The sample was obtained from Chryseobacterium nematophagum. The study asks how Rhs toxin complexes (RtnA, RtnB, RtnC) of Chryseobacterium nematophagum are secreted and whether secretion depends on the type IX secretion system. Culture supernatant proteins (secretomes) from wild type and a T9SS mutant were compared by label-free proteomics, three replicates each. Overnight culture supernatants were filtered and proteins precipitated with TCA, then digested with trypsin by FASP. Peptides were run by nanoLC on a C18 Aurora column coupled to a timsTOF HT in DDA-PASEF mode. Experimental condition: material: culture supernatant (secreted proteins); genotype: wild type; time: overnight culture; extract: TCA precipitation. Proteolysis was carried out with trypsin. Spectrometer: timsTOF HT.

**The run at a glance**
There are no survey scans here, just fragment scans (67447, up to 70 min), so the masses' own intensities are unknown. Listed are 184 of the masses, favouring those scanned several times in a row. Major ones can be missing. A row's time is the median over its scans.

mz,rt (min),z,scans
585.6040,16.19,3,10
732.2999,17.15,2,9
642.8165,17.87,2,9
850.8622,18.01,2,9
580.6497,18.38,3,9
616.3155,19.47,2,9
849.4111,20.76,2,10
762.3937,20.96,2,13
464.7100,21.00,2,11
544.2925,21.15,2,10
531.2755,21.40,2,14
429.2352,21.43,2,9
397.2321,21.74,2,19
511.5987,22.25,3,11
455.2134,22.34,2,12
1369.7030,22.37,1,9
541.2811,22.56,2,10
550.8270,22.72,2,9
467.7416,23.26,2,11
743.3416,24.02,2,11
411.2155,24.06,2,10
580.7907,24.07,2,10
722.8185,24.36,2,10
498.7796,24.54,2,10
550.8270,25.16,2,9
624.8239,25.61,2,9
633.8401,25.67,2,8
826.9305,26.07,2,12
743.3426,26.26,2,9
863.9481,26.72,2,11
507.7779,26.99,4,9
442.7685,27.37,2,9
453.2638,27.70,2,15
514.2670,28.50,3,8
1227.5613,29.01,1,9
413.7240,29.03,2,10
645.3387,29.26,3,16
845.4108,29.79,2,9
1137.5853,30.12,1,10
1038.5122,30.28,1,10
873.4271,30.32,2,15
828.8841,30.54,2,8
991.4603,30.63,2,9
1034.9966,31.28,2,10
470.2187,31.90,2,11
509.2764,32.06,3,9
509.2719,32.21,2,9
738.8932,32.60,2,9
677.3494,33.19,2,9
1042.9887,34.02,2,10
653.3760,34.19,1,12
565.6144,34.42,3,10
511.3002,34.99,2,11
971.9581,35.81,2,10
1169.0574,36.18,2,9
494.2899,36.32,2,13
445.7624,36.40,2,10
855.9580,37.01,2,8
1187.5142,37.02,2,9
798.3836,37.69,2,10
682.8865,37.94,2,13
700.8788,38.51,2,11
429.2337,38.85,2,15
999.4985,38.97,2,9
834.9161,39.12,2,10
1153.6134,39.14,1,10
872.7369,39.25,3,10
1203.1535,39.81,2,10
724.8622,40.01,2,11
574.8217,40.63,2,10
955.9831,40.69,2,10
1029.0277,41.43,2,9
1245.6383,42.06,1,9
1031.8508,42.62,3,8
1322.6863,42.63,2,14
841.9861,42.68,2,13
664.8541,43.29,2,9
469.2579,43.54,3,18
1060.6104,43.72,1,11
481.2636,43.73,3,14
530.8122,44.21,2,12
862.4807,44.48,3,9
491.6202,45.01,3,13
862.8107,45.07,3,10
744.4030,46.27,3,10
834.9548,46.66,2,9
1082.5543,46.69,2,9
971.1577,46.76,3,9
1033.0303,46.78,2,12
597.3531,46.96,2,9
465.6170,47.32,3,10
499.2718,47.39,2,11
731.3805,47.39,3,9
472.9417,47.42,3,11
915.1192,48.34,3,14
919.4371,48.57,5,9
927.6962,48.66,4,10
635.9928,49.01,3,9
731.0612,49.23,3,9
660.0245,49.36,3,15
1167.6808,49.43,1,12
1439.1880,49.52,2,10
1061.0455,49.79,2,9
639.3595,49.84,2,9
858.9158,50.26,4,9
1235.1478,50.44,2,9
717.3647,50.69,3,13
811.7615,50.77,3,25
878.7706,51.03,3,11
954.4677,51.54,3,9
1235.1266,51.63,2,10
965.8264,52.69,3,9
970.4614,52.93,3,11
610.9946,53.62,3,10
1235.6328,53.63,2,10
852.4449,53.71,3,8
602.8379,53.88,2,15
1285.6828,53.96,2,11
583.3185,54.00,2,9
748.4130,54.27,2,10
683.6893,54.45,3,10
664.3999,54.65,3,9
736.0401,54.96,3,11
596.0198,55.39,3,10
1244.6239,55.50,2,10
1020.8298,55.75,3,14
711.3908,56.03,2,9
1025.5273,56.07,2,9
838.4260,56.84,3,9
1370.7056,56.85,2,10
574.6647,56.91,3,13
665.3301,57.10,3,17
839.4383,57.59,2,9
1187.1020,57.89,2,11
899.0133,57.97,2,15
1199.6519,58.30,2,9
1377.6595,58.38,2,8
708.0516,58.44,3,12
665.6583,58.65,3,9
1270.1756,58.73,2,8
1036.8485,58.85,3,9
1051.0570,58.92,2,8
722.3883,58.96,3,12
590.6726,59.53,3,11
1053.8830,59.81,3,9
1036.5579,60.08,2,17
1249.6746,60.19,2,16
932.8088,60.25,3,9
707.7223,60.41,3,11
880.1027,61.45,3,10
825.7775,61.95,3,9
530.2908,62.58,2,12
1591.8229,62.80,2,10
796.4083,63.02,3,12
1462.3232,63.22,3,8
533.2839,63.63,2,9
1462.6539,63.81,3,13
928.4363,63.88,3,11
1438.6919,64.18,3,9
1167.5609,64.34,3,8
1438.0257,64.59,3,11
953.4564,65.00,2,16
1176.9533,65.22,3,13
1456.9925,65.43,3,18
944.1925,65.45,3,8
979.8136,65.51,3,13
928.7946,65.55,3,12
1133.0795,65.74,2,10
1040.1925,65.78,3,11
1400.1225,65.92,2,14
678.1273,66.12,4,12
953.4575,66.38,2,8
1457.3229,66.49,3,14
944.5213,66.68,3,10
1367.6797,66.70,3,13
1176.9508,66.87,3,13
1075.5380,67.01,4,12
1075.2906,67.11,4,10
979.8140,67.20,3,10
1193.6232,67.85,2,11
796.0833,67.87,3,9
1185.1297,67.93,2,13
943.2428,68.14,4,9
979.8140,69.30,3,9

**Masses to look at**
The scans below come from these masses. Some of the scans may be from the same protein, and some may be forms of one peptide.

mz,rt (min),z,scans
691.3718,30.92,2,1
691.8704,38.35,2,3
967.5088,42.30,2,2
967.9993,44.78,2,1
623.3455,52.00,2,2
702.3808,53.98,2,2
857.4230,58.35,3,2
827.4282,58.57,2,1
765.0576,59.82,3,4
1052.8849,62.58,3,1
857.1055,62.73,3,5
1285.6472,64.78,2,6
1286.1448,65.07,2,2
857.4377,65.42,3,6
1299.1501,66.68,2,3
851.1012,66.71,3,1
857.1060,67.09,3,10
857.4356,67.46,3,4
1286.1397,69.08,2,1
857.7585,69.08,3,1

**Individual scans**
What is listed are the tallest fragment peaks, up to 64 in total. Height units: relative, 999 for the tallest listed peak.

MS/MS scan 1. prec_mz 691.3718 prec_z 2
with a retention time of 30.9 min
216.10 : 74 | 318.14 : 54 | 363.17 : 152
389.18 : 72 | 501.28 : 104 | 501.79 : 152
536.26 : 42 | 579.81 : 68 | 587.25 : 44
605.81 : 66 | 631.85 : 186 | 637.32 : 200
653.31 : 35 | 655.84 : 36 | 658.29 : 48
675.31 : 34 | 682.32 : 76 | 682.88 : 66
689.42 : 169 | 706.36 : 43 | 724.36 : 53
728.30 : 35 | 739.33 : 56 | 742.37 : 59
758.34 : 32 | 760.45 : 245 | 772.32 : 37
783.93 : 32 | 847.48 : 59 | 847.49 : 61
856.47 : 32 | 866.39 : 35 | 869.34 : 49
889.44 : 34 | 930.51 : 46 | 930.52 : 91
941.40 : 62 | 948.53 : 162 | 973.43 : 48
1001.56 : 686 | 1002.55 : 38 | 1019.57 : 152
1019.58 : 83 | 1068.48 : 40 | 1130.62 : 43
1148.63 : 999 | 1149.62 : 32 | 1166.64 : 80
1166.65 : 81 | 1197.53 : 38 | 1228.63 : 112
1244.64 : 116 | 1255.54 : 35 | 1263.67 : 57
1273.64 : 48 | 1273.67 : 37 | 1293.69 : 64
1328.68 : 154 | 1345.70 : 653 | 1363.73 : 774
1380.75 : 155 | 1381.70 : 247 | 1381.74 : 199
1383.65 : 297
Candidate: TNFATSANTTLLK - 99%
Ions assigned: {"216.10": "b2", "363.17": "b3", "501.28": "y10-H2O^2+", "631.85": "y12-H2O^2+", "675.31": "b7-H2O", "689.42": "y6", "760.45": "y7", "847.49": "y8", "930.52": "y9-H2O", "948.53": "y9", "1001.56": "y10-H2O", "1002.55": "y10-NH3", "1019.57": "y10", "1148.63": "y11-H2O", "1149.62": "y11-NH3", "1166.64": "y11", "1263.67": "y12-NH3", "1381.74": "p"}

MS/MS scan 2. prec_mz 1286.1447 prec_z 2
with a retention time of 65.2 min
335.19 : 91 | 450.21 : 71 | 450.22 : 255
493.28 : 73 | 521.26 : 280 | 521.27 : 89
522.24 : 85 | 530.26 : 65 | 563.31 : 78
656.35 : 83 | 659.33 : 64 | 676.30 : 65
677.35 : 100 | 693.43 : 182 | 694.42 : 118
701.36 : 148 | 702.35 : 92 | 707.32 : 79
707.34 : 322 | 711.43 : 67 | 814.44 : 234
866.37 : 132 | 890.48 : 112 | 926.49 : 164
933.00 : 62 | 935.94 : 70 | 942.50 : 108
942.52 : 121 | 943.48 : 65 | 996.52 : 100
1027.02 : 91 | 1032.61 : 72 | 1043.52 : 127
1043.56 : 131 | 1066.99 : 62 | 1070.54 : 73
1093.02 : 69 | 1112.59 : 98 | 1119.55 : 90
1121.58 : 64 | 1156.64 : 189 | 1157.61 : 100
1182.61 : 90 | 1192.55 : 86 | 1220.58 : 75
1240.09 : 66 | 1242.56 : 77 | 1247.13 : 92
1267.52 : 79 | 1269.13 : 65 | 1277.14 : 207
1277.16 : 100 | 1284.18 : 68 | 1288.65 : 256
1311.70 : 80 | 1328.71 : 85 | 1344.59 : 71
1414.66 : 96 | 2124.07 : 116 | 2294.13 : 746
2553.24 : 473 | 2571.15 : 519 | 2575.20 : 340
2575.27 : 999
Candidate: YLGPNGVLQTLATGSYDIWAN(deam)TSK at M+1 - 85%; else anything else - 15%
Ions assigned: {"335.19": "y3", "450.22": "y4", "521.26": "y5", "701.36": "b7", "707.34": "y6", "814.44": "b8", "942.50": "b9", "1043.56": "b10", "1070.54": "y20^2+", "1156.64": "b11", "1242.56": "y11", "1277.14": "p-NH3^2+", "1311.70": "b13-NH3", "1328.71": "b13", "1414.66": "y13", "2294.13": "y22"}

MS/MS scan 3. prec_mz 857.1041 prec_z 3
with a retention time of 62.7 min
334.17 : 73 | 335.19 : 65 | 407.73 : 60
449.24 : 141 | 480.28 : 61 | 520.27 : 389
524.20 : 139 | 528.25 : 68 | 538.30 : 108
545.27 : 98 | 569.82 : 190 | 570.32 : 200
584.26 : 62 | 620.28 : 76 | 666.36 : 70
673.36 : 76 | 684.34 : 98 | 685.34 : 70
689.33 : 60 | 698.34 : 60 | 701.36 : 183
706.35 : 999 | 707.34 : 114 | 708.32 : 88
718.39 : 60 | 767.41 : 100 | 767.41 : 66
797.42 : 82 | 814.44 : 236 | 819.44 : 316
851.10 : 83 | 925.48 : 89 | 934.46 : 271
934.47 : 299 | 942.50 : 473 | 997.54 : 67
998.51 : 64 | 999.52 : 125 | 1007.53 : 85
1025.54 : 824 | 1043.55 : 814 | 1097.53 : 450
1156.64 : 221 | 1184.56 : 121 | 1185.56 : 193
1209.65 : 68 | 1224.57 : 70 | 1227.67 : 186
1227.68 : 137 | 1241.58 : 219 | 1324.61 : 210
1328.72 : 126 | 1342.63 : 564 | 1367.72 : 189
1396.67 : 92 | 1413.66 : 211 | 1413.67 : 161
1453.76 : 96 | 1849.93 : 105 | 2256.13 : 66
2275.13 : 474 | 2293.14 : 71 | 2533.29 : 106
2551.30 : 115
Candidate: YLGPNGVLQTLATGSYDIWANTSK - 99%
Ions assigned: {"334.17": "b3", "335.19": "y3", "449.24": "y4", "520.27": "y5", "528.25": "b5-NH3", "545.27": "b5", "584.26": "y10-NH3^2+", "684.34": "b7-NH3", "685.34": "b7-NH3 isotope", "689.33": "y6-NH3", "698.34": "y13-H2O^2+", "701.36": "b7", "706.35": "y6", "707.34": "y13^2+", "797.42": "b8-NH3", "814.44": "b8", "819.44": "y7", "851.10": "p-H2O^3+", "925.48": "b9-NH3", "934.47": "y8", "942.50": "b9", "1025.54": "b10-H2O", "1043.55": "b10", "1097.53": "y9", "1156.64": "b11", "1184.56": "y10", "1209.65": "b12-H2O", "1227.68": "b12", "1241.58": "y11", "1324.61": "y12-H2O", "1328.72": "b13", "1342.63": "y12", "1367.72": "b14-H2O", "1413.66": "y13", "2275.13": "y22-H2O", "2293.14": "y22"}

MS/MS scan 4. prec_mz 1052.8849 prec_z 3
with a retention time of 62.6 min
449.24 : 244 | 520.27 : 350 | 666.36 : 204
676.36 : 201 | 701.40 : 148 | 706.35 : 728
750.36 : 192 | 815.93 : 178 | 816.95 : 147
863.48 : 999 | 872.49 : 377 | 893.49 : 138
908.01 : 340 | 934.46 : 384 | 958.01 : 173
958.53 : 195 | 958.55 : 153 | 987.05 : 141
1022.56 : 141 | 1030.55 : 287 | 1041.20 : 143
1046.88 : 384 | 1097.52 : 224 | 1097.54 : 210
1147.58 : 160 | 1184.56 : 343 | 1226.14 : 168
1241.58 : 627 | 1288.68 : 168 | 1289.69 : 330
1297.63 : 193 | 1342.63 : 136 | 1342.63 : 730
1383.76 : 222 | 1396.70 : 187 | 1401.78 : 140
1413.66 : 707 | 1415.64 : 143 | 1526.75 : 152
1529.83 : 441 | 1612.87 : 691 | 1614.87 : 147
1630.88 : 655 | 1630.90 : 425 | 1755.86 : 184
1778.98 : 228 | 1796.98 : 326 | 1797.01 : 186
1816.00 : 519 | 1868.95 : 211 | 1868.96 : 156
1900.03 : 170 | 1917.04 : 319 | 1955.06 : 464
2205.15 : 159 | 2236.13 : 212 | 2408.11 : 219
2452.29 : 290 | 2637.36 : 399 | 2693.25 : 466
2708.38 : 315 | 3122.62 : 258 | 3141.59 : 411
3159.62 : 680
Relative to scan 3, the neutral mass is about 587.34 Da heavier. The peaks in common include scan 3's y5, y6, y8, y9, y10, y11, y12 and y13. Moved by the same mass: scan 3's b7 to 1288.68 (b13 here), b8 to 1401.78 (b14 here), b9 to 1529.83 (b15 here), b10 to 1630.88 (b16 here).
Candidate: SATSIKYLGPNGVLQTLATGSYDIWANTSK - 90%
Ions assigned: {"449.24": "y4", "520.27": "y5", "701.40": "b14^2+", "706.35": "y6", "815.93": "b16^2+", "863.48": "b17-H2O^2+", "872.49": "b17^2+", "908.01": "b18^2+", "934.46": "y8", "958.53": "b19^2+", "987.05": "b20^2+", "1030.55": "b21^2+", "1046.88": "p-H2O^3+", "1097.52": "y9", "1184.56": "y10", "1226.14": "b24^2+", "1241.58": "y11", "1288.68": "b13", "1342.63": "y12", "1383.76": "b14-H2O", "1401.78": "b14", "1413.66": "y13", "1526.75": "y14", "1529.83": "b15", "1612.87": "b16-H2O", "1630.88": "b16", "1755.86": "y16", "1796.98": "b18-H2O", "1868.95": "y17", "1955.06": "b20-H2O", "2205.15": "b22-H2O", "2236.13": "y21", "2637.36": "b25", "2708.38": "b26"}
Probable second peptide in the scan: YSTLPTSPC(cam)GTFTYGQVEDYTINIASSGK/3 at m/z 1053.16, with y7 676.36, b7 750.36, y12 1297.63, y13 1396.70, y22 2408.11, y25 2693.25

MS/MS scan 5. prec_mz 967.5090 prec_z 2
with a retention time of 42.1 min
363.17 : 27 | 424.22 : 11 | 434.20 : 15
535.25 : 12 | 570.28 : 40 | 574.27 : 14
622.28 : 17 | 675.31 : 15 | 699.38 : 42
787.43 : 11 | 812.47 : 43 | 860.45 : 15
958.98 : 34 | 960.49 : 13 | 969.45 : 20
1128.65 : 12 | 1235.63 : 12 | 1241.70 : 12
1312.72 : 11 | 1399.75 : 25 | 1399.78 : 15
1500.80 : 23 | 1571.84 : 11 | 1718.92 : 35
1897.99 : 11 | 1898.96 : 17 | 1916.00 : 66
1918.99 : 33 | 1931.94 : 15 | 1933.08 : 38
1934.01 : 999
Compared with scan 1, the neutral mass is about 552.27 Da heavier. The peaks in common include that scan's b3. Moved by the same mass: scan 1's y6 to 1241.70 (y10 here), y7 to 1312.72 (y11 here), y8 to 1399.75 (y12 here), y9 to 1500.80 (y13 here), y10 to 1571.84 (y14 here).
Candidate: TNFATSANTTLLKFNYK - 99%
Ions assigned: {"363.17": "b3", "424.22": "y3", "434.20": "b4", "535.25": "b5", "622.28": "b6", "675.31": "b7-H2O", "699.38": "y5", "812.47": "y6", "958.98": "p-NH3^2+", "1235.63": "b12", "1241.70": "y10", "1312.72": "y11", "1399.75": "y12", "1500.80": "y13", "1571.84": "y14", "1718.92": "y15", "1934.01": "p"}

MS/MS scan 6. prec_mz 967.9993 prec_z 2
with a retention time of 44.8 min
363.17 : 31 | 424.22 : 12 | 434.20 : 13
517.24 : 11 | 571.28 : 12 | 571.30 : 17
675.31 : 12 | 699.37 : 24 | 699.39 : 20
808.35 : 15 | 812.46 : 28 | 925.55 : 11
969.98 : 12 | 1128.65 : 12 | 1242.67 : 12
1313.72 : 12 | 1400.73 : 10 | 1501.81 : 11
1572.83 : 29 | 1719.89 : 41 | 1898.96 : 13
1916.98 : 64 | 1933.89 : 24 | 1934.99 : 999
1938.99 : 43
Relative to scan 5, the neutral mass is about 0.98 Da heavier. Recurring here: that scan's b3, b4, y3, y5 and y6. Shifted by that mass: that scan's y10 to 1242.67, y11 to 1313.72, y12 to 1400.73, y13 to 1501.81, y14 to 1572.83.
Candidate: TNFATSAN(deam)TTLLKFNYK - 95%
Ions assigned: {"363.17": "b3", "424.22": "y3", "434.20": "b4", "517.24": "b5-H2O", "571.28": "y4", "675.31": "b7-H2O", "699.39": "y5", "808.35": "b8", "812.46": "y6", "925.55": "y7", "1242.67": "y10", "1313.72": "y11", "1400.73": "y12", "1501.81": "y13", "1572.83": "y14", "1719.89": "y15", "1934.99": "p"}

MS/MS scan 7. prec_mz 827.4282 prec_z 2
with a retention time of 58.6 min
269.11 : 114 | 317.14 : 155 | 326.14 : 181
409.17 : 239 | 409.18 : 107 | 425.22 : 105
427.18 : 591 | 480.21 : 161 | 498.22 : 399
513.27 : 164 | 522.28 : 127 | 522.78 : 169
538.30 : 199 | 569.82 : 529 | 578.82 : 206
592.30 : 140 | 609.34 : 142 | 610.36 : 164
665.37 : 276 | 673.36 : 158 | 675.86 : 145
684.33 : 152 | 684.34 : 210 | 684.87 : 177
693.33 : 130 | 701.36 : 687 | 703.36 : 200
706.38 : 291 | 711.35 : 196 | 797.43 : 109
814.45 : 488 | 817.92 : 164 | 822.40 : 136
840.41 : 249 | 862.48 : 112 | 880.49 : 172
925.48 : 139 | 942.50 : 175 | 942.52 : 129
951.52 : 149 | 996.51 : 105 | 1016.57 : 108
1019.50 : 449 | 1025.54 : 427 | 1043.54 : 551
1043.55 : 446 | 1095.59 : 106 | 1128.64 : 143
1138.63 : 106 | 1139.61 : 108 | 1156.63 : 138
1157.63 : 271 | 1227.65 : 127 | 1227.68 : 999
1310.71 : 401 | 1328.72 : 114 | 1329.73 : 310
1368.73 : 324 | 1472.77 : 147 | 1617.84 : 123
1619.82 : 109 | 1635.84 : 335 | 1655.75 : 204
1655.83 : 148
Against scan 3, the neutral mass is about 915.45 Da lighter. The peaks in common include scan 3's b7, b8, b9, b10, b11, b12 and b13. Shifted by that mass: scan 3's y10 to 269.11 (y2 here), y11 to 326.14 (y3 here), y12 to 427.18 (y4 here), y13 to 498.22 (y5 here).
Candidate: YLGPNGVLQTLATGSY - 99%
Ions assigned: {"269.11": "y2", "326.14": "y3", "409.17": "y4-H2O", "427.18": "y4", "480.21": "y5-H2O", "498.22": "y5", "609.34": "internal-PNGVLQ", "684.33": "b7-NH3", "701.36": "b7", "797.43": "b8-NH3", "814.45": "b8", "822.40": "y8-H2O", "840.41": "y8", "925.48": "b9-NH3", "942.50": "b9", "1025.54": "b10-H2O", "1043.55": "b10", "1128.64": "a11", "1138.63": "b11-H2O", "1139.61": "b11-NH3", "1156.63": "b11", "1227.68": "b12", "1310.71": "b13-H2O", "1328.72": "b13", "1368.73": "b14-NH3", "1472.77": "b15"}

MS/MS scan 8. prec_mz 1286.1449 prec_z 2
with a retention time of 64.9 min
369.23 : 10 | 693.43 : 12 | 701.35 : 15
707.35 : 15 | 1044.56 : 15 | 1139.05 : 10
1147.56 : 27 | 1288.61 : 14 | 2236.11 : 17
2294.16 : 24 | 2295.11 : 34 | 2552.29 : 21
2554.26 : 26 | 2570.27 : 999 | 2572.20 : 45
Candidate: YLGPNGVLQTLATGSYDIWAN(deam)TSK at M+1 - 25%; else YLGPN(deam)GVLQTLATGSYDIWANTSK at M+1 - 15%; else YLGPN(deam)GVLQTLATGSYDIWAN(deam)TSK - 10%; else anything else - 50%
Ions assigned, assuming the first: {"707.35": "y6", "1139.05": "y22-NH3^2+", "1147.56": "y22^2+", "2236.11": "b21", "2294.16": "y22", "2570.27": "p"}

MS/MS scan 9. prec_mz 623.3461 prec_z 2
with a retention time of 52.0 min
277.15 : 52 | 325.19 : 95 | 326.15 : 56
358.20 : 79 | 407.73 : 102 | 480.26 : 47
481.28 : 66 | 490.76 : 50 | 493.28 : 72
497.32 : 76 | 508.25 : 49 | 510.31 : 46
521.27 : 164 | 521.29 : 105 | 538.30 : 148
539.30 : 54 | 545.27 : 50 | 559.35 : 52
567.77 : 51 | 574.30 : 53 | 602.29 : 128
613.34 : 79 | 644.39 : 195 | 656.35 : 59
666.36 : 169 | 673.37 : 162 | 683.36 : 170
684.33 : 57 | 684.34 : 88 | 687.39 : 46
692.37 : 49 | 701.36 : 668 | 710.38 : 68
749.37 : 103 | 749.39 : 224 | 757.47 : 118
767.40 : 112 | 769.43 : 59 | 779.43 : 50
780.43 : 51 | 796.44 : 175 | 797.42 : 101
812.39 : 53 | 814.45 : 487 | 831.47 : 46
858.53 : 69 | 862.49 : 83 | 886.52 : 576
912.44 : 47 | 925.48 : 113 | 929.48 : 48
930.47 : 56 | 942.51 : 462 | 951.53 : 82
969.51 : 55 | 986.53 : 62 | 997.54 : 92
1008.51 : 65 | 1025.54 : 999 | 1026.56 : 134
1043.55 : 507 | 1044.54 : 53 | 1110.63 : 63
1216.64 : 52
Candidate: YLGPNGVLQTLA - 50%; else YIGPNGVLQTLA - 50%
Ions assigned, assuming the first: {"277.15": "b2", "326.15": "internal-GPNG", "545.27": "b5", "574.30": "a6", "602.29": "b6", "673.37": "a7", "683.36": "b7-H2O", "684.33": "b7-NH3", "701.36": "b7", "796.44": "b8-H2O", "797.42": "b8-NH3", "814.45": "b8", "925.48": "b9-NH3", "942.51": "b9", "951.53": "y10-H2O", "1025.54": "b10-H2O", "1043.55": "b10"}

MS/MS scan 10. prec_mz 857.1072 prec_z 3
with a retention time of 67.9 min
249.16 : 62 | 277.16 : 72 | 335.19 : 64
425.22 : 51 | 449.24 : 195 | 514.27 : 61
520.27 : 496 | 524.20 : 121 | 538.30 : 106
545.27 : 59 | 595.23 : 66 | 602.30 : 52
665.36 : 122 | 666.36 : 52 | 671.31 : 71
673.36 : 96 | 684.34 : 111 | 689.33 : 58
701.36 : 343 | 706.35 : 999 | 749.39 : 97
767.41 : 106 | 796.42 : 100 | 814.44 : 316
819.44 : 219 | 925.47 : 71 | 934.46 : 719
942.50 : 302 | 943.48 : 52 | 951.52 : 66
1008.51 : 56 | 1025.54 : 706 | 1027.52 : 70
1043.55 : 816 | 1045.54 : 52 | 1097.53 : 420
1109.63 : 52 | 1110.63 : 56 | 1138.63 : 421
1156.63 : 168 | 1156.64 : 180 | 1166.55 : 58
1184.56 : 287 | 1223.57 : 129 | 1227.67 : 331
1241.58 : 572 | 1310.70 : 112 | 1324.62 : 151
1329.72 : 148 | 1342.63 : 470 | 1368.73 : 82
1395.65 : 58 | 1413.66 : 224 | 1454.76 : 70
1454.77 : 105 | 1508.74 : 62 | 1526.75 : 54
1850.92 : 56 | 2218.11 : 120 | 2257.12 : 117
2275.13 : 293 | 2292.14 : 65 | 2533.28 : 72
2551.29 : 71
The same precursor as scan 3, but 5 min later. Shared peaks include scan 3's y6, y7, y8, y9, y10, y11, y12 and y13.
Candidate: YLGPNGVLQTLATGSYDIWANTSK - 99%
Ions assigned: {"249.16": "a2", "277.16": "b2", "335.19": "y3", "449.24": "y4", "520.27": "y5", "545.27": "b5", "602.30": "b6", "673.36": "a7", "684.34": "b7-NH3", "689.33": "y6-NH3", "701.36": "b7", "706.35": "y6", "814.44": "b8", "819.44": "y7", "925.47": "b9-NH3", "934.46": "y8", "942.50": "b9", "1025.54": "b10-H2O", "1043.55": "b10", "1097.53": "y9", "1138.63": "b11-H2O", "1156.64": "b11", "1166.55": "y10-H2O", "1184.56": "y10", "1223.57": "y11-H2O", "1227.67": "b12", "1241.58": "y11", "1310.70": "b13-H2O", "1324.62": "y12-H2O", "1342.63": "y12", "1395.65": "y13-H2O", "1413.66": "y13", "1454.76": "b15-H2O", "1508.74": "y14-H2O", "1526.75": "y14", "1850.92": "y17-H2O", "2275.13": "y22-H2O"}

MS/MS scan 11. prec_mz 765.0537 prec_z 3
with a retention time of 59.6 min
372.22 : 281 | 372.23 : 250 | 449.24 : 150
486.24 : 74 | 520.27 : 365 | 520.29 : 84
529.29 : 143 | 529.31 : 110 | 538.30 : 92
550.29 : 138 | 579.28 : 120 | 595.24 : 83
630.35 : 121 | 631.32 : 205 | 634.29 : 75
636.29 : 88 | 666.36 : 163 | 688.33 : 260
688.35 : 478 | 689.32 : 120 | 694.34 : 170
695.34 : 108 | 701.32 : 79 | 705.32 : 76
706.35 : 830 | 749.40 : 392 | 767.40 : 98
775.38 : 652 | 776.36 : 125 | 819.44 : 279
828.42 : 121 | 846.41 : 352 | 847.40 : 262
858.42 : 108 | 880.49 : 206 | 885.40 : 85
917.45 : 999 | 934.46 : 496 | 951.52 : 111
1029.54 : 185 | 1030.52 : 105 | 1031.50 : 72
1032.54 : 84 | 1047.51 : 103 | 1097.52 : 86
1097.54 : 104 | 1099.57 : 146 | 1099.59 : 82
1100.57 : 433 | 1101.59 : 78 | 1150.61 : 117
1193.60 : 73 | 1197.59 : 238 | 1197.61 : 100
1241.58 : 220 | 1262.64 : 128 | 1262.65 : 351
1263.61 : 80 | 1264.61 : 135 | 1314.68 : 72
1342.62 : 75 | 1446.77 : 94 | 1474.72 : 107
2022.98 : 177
Relative to scan 3, this peptide measures about 276.15 Da lighter. Shared peaks include scan 3's y4, y5, y6, y7, y8, y9, y11 and y12. Moved by the same mass: that scan's b8 to 538.30 (b6 here), b9 to 666.36 (b7 here), b10 to 767.40 (b8 here), b11 to 880.49 (b9 here), b12 to 951.52 (b10 here).
Candidate: GPNGVLQTLATGSYDIWANTSK - 99%
Ions assigned: {"449.24": "y4", "520.27": "y5", "520.29": "b6-H2O", "538.30": "b6", "666.36": "b7", "688.35": "y6-H2O", "689.32": "y6-NH3", "706.35": "y6", "749.40": "b8-H2O", "767.40": "b8", "819.44": "y7", "880.49": "b9", "917.45": "y8-NH3", "934.46": "y8", "951.52": "b10", "1097.52": "y9", "1241.58": "y11", "1342.62": "y12", "1474.72": "b15"}

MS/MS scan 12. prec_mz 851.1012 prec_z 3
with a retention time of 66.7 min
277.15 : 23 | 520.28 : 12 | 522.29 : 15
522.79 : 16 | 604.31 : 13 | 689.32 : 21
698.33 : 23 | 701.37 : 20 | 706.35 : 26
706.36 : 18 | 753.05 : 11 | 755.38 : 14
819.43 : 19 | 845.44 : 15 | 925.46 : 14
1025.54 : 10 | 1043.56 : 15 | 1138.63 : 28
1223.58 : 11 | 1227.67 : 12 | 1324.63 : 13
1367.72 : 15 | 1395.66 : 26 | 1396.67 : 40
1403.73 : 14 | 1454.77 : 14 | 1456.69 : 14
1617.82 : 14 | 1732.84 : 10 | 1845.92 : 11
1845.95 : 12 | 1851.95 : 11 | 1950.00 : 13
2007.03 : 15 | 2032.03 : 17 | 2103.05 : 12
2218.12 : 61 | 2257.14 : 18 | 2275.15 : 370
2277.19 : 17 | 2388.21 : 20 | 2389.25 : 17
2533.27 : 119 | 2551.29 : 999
Candidate: YLGPNGVLQTLATGS(-h2o)YDIWANTSK - 35%; else YLGPNGVLQTLATGSYD(-h2o)IWANTSK - 25%; else YLGPNGVLQTLAT(-h2o)GSYDIWANTSK - 25%; else anything else - 15%
Ions assigned, assuming the first: {"277.15": "b2", "520.28": "y5", "689.32": "y6-NH3", "698.33": "y13^2+", "701.37": "b7", "706.35": "y6", "819.43": "y7", "845.44": "p-NH3^3+", "925.46": "b9-NH3", "1025.54": "b10-H2O", "1043.56": "b10", "1138.63": "b11-H2O", "1223.58": "y11", "1227.67": "b12", "1324.63": "y12", "1367.72": "b14-H2O", "1395.66": "y13", "1396.67": "y13 isotope", "1454.77": "b15", "1617.82": "b16", "1732.84": "b17", "1845.95": "b18", "1950.00": "y18", "2007.03": "y19", "2032.03": "b19", "2103.05": "b20", "2218.12": "y21", "2257.14": "y22-H2O", "2275.15": "y22", "2388.21": "y23", "2551.29": "p"}

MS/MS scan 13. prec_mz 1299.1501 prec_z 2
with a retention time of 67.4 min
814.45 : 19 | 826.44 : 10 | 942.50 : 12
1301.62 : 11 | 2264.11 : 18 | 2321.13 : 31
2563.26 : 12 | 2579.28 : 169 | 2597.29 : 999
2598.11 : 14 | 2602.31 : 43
Candidate: no reliable match

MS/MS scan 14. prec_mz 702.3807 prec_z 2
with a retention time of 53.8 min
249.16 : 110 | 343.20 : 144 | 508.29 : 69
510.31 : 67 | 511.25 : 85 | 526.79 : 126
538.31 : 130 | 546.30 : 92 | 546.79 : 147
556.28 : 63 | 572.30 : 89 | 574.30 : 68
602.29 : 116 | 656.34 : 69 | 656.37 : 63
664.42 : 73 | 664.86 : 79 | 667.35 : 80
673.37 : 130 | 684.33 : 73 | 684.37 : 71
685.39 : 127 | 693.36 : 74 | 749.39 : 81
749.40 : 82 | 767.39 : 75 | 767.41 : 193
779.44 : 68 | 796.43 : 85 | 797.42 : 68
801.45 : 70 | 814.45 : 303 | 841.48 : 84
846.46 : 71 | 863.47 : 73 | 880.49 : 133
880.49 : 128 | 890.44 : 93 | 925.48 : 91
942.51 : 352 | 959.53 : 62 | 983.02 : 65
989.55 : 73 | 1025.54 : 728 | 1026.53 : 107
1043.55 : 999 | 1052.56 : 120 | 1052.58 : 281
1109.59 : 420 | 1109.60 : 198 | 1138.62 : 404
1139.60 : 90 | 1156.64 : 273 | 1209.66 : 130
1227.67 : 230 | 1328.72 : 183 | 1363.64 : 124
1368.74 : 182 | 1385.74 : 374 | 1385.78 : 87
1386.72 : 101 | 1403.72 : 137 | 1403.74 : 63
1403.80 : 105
Compared with scan 7, the neutral mass is about 250.09 Da lighter. Shared peaks include scan 7's b8, b9, b10, b11, b12 and b13.
Candidate: YLGPNGVLQTLATG - 99%
Ions assigned: {"249.16": "a2", "343.20": "y4-H2O", "572.30": "y6-H2O", "574.30": "a6", "602.29": "b6", "684.33": "b7-NH3", "685.39": "y7-H2O", "693.36": "p-H2O^2+", "796.43": "b8-H2O", "797.42": "b8-NH3", "814.45": "b8", "841.48": "y9-H2O", "925.48": "b9-NH3", "942.51": "b9", "1025.54": "b10-H2O", "1026.53": "b10-NH3", "1043.55": "b10", "1052.58": "y11-H2O", "1109.59": "y12-H2O", "1138.62": "b11-H2O", "1139.60": "b11-NH3", "1156.64": "b11", "1209.66": "b12-H2O", "1227.67": "b12", "1328.72": "b13"}

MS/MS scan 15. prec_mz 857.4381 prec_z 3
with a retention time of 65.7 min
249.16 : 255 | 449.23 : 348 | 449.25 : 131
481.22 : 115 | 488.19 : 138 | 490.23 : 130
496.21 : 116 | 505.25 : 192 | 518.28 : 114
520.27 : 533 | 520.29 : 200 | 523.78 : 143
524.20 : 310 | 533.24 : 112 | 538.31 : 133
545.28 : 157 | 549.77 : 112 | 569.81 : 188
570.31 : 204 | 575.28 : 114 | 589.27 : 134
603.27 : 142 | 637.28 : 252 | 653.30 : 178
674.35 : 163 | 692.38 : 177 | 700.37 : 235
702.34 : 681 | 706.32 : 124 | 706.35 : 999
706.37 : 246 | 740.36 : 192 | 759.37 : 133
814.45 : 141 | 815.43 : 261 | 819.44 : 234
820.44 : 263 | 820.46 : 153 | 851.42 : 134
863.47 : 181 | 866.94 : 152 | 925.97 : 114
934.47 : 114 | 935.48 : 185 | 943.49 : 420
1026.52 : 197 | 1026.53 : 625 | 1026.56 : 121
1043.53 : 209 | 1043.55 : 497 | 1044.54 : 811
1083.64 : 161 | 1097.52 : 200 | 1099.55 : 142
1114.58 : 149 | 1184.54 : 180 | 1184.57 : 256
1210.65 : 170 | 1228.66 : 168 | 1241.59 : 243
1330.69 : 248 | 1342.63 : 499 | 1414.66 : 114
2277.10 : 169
Compared with scan 10, the neutral mass is about 0.99 Da heavier. Shared peaks include that scan's y5, y6, y7, y8, y9, y10, y11 and y12. Moved by the same mass: that scan's b7 to 702.34, b8 to 815.43, b9 to 943.49, b10 to 1044.54, b12 to 1228.66.
Candidate: YLGPN(deam)GVLQTLATGSYDIWANTSK - 95%
Ions assigned: {"249.16": "a2", "449.23": "y4", "520.27": "y5", "603.27": "b6", "674.35": "a7", "702.34": "b7", "706.35": "y6", "815.43": "b8", "819.44": "y7", "851.42": "p-H2O^3+", "925.97": "y17-H2O^2+", "934.47": "y8", "943.49": "b9", "1026.52": "b10-H2O", "1044.54": "b10", "1097.52": "y9", "1184.57": "y10", "1210.65": "b12-H2O", "1228.66": "b12", "1241.59": "y11", "1342.63": "y12", "2277.10": "y22-NH3"}

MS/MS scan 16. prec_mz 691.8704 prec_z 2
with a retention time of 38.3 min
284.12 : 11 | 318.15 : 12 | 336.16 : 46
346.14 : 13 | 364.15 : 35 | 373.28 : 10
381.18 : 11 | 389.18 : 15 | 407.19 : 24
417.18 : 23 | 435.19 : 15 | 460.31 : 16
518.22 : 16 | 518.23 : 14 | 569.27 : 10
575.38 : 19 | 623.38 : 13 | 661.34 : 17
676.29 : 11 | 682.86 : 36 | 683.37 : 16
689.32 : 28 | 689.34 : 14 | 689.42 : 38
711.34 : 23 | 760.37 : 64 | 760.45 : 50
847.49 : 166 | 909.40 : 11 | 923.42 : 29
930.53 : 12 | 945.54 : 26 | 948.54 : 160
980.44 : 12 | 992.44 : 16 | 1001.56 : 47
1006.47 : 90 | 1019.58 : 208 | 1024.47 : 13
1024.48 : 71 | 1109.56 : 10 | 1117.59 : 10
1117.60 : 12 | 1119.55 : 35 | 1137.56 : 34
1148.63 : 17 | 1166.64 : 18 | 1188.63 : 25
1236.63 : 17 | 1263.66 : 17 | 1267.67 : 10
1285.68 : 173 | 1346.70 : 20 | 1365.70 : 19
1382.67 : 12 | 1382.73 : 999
Against scan 1, the neutral mass is about 1.00 Da heavier. Shared peaks include scan 1's y6, y7, y8, y9, y10 and y11.
Candidate: TN(deam)FATSANTTLLK - 95%
Ions assigned: {"336.16": "a3", "346.14": "b3-H2O", "364.15": "b3", "373.28": "y3", "407.19": "a4", "417.18": "b4-H2O", "435.19": "b4", "518.22": "b5-H2O", "575.38": "y5", "676.29": "b7-H2O", "682.86": "p-H2O^2+", "689.42": "y6", "760.45": "y7", "847.49": "y8", "909.40": "b9", "930.53": "y9-H2O", "948.54": "y9", "992.44": "b10-H2O", "1001.56": "y10-H2O", "1019.58": "y10", "1148.63": "y11-H2O", "1166.64": "y11", "1236.63": "b12", "1263.66": "y12-H2O"}

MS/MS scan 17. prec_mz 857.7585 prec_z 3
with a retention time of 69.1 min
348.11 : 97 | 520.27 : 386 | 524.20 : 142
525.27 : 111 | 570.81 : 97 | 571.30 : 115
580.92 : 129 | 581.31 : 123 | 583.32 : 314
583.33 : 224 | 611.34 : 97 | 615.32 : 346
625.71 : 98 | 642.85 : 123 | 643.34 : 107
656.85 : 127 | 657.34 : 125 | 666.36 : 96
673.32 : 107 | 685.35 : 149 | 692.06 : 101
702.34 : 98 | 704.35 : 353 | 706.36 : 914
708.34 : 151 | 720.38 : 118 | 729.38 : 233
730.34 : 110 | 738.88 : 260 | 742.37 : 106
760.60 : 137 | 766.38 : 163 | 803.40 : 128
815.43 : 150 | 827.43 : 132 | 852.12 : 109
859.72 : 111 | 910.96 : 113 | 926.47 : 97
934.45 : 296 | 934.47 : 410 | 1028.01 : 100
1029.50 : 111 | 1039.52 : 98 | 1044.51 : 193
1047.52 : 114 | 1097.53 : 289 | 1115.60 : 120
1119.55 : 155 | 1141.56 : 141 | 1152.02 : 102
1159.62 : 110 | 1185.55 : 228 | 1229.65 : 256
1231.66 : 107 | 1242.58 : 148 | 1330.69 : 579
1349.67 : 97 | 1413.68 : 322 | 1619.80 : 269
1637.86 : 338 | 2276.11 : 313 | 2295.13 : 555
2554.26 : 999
Compared with scan 15, the neutral mass is about 0.96 Da heavier. Shared peaks include that scan's b7, b8, y5, y6, y8 and y9.
Candidate: YLGPN(deam)GVLQ(deam)TLATGSYDIWANTSK - 80%; else anything else - 20%
Ions assigned: {"520.27": "y5", "702.34": "b7", "706.36": "y6", "815.43": "b8", "926.47": "b9-H2O", "934.47": "y8", "1097.53": "y9", "1119.55": "y21^2+", "1141.56": "b11-NH3", "1229.65": "b12", "1330.69": "b13", "1413.68": "y13", "1619.80": "b16-H2O", "2295.13": "y22"}

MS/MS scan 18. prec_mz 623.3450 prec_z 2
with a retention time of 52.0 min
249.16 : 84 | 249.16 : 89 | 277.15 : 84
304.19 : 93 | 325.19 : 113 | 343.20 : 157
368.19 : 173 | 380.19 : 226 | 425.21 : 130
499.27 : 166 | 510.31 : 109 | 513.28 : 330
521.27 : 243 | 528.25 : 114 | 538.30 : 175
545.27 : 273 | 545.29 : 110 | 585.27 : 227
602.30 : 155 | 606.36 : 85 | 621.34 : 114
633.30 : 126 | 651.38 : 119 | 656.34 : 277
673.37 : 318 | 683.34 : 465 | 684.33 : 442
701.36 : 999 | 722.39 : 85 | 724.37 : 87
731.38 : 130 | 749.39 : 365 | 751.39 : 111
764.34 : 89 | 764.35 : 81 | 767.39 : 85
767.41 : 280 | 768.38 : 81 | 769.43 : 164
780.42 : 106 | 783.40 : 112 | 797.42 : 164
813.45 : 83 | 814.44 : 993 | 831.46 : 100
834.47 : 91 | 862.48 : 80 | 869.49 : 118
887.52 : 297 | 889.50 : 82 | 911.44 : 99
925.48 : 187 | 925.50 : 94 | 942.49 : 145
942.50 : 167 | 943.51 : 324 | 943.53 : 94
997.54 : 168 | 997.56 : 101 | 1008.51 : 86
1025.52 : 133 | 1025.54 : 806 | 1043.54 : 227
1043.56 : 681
Candidate: YLGPNGVLQTLA - 50%; else YIGPNGVLQTLA - 50%
Ions assigned, assuming the first: {"249.16": "a2", "277.15": "b2", "304.19": "y3", "325.19": "internal-LQT-H2O", "343.20": "internal-LQT", "368.19": "internal-PNGV", "528.25": "b5-NH3", "545.27": "b5", "585.27": "b6-NH3", "602.30": "b6", "673.37": "a7", "683.34": "b7-H2O", "684.33": "b7-NH3", "701.36": "b7", "797.42": "b8-NH3", "814.44": "b8", "925.48": "b9-NH3", "942.50": "b9", "1025.54": "b10-H2O", "1043.56": "b10"}

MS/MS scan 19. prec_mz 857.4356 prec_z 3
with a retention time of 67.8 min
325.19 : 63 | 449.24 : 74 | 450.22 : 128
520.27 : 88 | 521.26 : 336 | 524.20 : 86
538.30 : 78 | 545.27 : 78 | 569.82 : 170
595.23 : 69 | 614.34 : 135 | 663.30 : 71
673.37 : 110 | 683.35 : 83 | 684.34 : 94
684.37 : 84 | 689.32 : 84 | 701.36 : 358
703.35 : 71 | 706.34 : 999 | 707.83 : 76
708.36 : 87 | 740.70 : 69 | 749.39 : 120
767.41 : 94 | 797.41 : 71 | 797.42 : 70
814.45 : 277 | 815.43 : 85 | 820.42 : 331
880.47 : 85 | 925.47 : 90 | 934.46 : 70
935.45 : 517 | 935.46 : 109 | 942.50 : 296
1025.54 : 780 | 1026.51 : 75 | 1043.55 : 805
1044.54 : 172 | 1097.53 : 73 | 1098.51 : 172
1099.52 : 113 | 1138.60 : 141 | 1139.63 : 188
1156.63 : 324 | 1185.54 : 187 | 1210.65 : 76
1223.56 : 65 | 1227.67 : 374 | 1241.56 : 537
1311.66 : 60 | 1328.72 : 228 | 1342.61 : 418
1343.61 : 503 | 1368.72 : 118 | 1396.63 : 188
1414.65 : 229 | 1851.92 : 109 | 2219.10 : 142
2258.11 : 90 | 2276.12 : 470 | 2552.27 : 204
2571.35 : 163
Compared with scan 10, this peptide measures about 0.99 Da heavier. Recurring here: that scan's b5, b7, b8, b9, b10, b11 and b12. Shifted by that mass: that scan's y4 to 450.22, y5 to 521.26, y7 to 820.42, y8 to 935.45, y9 to 1098.51.
Candidate: YLGPNGVLQTLATGSYDIWAN(deam)TSK - 80%; else anything else - 20%
Ions assigned: {"450.22": "y4", "521.26": "y5", "545.27": "b5", "663.30": "y12-H2O^2+", "673.37": "a7", "683.35": "b7-H2O", "684.34": "b7-NH3", "689.32": "y6-H2O", "701.36": "b7", "707.83": "y13^2+", "797.42": "b8-NH3", "814.45": "b8", "820.42": "y7", "925.47": "b9-NH3", "935.45": "y8", "935.46": "y17^2+", "942.50": "b9", "1025.54": "b10-H2O", "1043.55": "b10", "1098.51": "y9", "1156.63": "b11", "1185.54": "y10", "1210.65": "b12-NH3", "1227.67": "b12", "1328.72": "b13", "1343.61": "y12", "1368.72": "b14-NH3", "1396.63": "y13-H2O", "1414.65": "y13", "1851.92": "y17-H2O", "2276.12": "y22-H2O"}

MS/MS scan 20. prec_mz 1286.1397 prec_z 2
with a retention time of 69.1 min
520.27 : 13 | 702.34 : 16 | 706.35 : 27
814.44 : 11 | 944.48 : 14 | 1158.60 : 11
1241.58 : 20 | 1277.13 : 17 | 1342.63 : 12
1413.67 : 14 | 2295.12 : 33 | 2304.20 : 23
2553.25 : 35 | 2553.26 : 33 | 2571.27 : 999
Compared with scan 15, this peptide measures about 0.97 Da heavier. Recurring here: that scan's b7, y5, y6, y11 and y12. Shifted by that mass: scan 15's b9 to 944.48.
Candidate: YLGPN(deam)GVLQ(deam)TLATGSYDIWANTSK - 80%; else anything else - 20%
Ions assigned: {"520.27": "y5", "702.34": "b7", "706.35": "y6", "944.48": "b9", "1158.60": "b11", "1241.58": "y11", "1277.13": "p-H2O^2+", "1342.63": "y12", "1413.67": "y13", "2295.12": "y22", "2571.27": "p"}

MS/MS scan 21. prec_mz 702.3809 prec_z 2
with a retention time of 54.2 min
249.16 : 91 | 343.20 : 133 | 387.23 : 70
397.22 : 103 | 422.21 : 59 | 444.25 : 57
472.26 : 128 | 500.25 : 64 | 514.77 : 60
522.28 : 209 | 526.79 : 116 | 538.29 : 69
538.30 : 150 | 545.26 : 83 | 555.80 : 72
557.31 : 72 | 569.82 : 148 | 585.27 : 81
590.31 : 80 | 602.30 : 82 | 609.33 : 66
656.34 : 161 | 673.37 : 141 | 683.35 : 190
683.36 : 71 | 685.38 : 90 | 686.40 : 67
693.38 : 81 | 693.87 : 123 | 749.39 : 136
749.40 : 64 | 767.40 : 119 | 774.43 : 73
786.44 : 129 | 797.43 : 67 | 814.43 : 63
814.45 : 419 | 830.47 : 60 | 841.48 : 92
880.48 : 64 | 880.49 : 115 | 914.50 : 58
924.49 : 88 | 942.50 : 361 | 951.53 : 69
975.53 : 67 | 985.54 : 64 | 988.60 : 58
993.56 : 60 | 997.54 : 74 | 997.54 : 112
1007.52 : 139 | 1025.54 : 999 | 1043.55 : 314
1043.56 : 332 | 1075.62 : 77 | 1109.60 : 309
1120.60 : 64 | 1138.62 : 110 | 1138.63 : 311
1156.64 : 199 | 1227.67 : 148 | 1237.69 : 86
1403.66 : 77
The same precursor as scan 14 and at about the same time. Shared peaks include scan 14's b6, b8, b9, b10, b11 and b12.
Candidate: YLGPNGVLQTLATG - 99%
Ions assigned: {"249.16": "a2", "343.20": "y4-H2O", "444.25": "y5-H2O", "545.26": "b5", "585.27": "b6-NH3", "590.31": "y6", "602.30": "b6", "609.33": "internal-PNGVLQ", "683.35": "b7-H2O", "685.38": "y7-H2O", "693.38": "p-H2O^2+", "693.87": "p-NH3^2+", "786.44": "a8", "797.43": "b8-NH3", "814.45": "b8", "841.48": "y9-H2O", "914.50": "a9", "924.49": "b9-H2O", "942.50": "b9", "1025.54": "b10-H2O", "1043.55": "b10", "1109.60": "y12-H2O", "1138.63": "b11-H2O", "1156.64": "b11", "1227.67": "b12"}

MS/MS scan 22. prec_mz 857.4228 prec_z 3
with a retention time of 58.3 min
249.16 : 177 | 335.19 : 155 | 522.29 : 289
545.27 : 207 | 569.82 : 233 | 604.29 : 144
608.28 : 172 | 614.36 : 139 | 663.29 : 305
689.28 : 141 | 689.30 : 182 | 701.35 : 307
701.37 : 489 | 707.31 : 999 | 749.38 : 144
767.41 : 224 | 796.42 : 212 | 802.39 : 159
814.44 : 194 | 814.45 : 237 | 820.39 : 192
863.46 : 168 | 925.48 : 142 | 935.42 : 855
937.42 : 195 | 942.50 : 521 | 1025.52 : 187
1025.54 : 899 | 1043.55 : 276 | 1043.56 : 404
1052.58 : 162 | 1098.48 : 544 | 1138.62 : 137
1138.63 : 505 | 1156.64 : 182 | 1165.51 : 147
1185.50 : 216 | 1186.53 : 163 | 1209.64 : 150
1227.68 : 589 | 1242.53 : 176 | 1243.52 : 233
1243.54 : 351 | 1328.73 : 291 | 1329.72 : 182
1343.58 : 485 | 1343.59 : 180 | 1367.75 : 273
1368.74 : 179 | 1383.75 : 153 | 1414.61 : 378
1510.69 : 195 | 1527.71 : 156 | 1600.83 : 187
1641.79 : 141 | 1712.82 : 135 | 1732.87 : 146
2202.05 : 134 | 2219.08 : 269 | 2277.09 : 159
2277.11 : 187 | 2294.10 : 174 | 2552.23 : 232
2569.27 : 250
Candidate: YLGPNGVLQTLATGSYDIWAN(deam)TSK - 30%; else anything else - 70%
Ions assigned: {"249.16": "a2", "335.19": "y3", "545.27": "b5", "663.29": "y12-H2O^2+", "701.37": "b7", "814.45": "b8", "925.48": "b9-NH3", "942.50": "b9", "1025.54": "b10-H2O", "1043.55": "b10", "1138.63": "b11-H2O", "1156.64": "b11", "1209.64": "b12-H2O", "1227.68": "b12", "1328.73": "b13", "1343.59": "y12", "1367.75": "b14-H2O", "1368.74": "b14-NH3", "1510.69": "y14-NH3", "1527.71": "y14", "1732.87": "b17-H2O", "2219.08": "b21-NH3", "2277.11": "y22-NH3", "2294.10": "y22"}

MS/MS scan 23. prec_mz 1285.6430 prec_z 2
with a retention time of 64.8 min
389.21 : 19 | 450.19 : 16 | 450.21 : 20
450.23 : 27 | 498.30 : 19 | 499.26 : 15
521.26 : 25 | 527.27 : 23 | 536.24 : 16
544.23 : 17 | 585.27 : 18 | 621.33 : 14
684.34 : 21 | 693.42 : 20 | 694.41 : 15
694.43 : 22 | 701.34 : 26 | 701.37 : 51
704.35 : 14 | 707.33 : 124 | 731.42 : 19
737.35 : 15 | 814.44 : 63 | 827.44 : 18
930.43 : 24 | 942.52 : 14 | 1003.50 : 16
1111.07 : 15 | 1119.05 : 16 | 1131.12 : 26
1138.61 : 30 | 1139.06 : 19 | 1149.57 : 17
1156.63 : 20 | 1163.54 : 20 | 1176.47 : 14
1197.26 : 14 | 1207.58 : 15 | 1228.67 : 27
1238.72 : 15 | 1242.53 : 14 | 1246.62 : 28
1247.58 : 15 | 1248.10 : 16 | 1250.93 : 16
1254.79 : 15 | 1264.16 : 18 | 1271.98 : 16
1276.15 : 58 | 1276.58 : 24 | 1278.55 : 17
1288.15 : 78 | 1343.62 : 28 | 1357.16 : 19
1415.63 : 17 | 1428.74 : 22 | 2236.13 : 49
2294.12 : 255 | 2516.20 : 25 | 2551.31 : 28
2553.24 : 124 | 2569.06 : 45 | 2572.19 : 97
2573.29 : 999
Relative to scan 10, this peptide measures about 0.97 Da heavier. Shared peaks include scan 10's b7, b8 and b11. Moved by the same mass: that scan's y4 to 450.21, y5 to 521.26, y6 to 707.33, y12 to 1343.62.
Candidate: YLGPNGVLQTLATGSYDIWAN(deam)TSK - 80%; else anything else - 20%
Ions assigned: {"450.21": "y4", "521.26": "y5", "585.27": "b6-NH3", "684.34": "b7-NH3", "701.37": "b7", "707.33": "y6", "814.44": "b8", "1119.05": "y21^2+", "1138.61": "b11-H2O", "1139.06": "y22-NH3^2+", "1156.63": "b11", "1343.62": "y12", "2294.12": "y22"}

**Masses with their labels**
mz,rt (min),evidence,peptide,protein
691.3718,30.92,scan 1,TNFATSANTTLLK,T9SS C-terminal target domain-containing protein (A0A3M7LFJ5)
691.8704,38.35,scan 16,TN(deam)FATSANTTLLK,T9SS C-terminal target domain-containing protein (A0A3M7LFJ5)
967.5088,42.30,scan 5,TNFATSANTTLLKFNYK,T9SS C-terminal target domain-containing protein (A0A3M7LFJ5)
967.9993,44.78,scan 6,TNFATSAN(deam)TTLLKFNYK,T9SS C-terminal target domain-containing protein (A0A3M7LFJ5)
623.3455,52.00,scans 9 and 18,YLGPNGVLQTLA (I or L uncertain),T9SS C-terminal target domain-containing protein (A0A3M7LFJ5)
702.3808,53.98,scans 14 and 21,YLGPNGVLQTLATG,T9SS C-terminal target domain-containing protein (A0A3M7LFJ5)
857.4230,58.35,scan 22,YLGPNGVLQTLATGSYDIWAN(deam)TSK (only a guess),"T9SS C-terminal target domain-containing protein (A0A3M7LFJ5), if the peptide is right"
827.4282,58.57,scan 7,YLGPNGVLQTLATGSY,T9SS C-terminal target domain-containing protein (A0A3M7LFJ5)
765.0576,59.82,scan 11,GPNGVLQTLATGSYDIWANTSK,T9SS C-terminal target domain-containing protein (A0A3M7LFJ5)
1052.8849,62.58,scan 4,SATSIKYLGPNGVLQTLATGSYDIWANTSK,T9SS C-terminal target domain-containing protein (A0A3M7LFJ5)
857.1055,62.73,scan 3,YLGPNGVLQTLATGSYDIWANTSK,T9SS C-terminal target domain-containing protein (A0A3M7LFJ5)
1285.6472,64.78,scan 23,YLGPNGVLQTLATGSYDIWAN(deam)TSK (uncertain),"T9SS C-terminal target domain-containing protein (A0A3M7LFJ5), if the peptide is right"
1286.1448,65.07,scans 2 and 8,YLGPNGVLQTLATGSYDIWAN(deam)TSK at M+1,T9SS C-terminal target domain-containing protein (A0A3M7LFJ5)
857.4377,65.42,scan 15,YLGPN(deam)GVLQTLATGSYDIWANTSK,T9SS C-terminal target domain-containing protein (A0A3M7LFJ5)
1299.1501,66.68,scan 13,unknown,-
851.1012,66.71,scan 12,YLGPNGVLQTLATGS(-h2o)YDIWANTSK (site uncertain),T9SS C-terminal target domain-containing protein (A0A3M7LFJ5)
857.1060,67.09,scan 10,YLGPNGVLQTLATGSYDIWANTSK,T9SS C-terminal target domain-containing protein (A0A3M7LFJ5)
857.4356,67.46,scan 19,YLGPNGVLQTLATGSYDIWAN(deam)TSK (uncertain),"T9SS C-terminal target domain-containing protein (A0A3M7LFJ5), if the peptide is right"
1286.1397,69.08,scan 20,YLGPN(deam)GVLQ(deam)TLATGSYDIWANTSK (uncertain),"T9SS C-terminal target domain-containing protein (A0A3M7LFJ5), if the peptide is right"
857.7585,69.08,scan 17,YLGPN(deam)GVLQ(deam)TLATGSYDIWANTSK (uncertain),"T9SS C-terminal target domain-containing protein (A0A3M7LFJ5), if the peptide is right"

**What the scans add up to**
- Scans 1, 2, 3, 4, 5, 6, 7, 9, 10, 11, 12, 14, 15, 16, 18 and 21: 8 peptides of T9SS C-terminal target domain-containing protein (D1632_04965, A0A3M7LFJ5). These scans cover residues 82-98 and 160-189 of its 806 residues. Scans 8, 17, 19, 20, 22 and 23 may belong here too.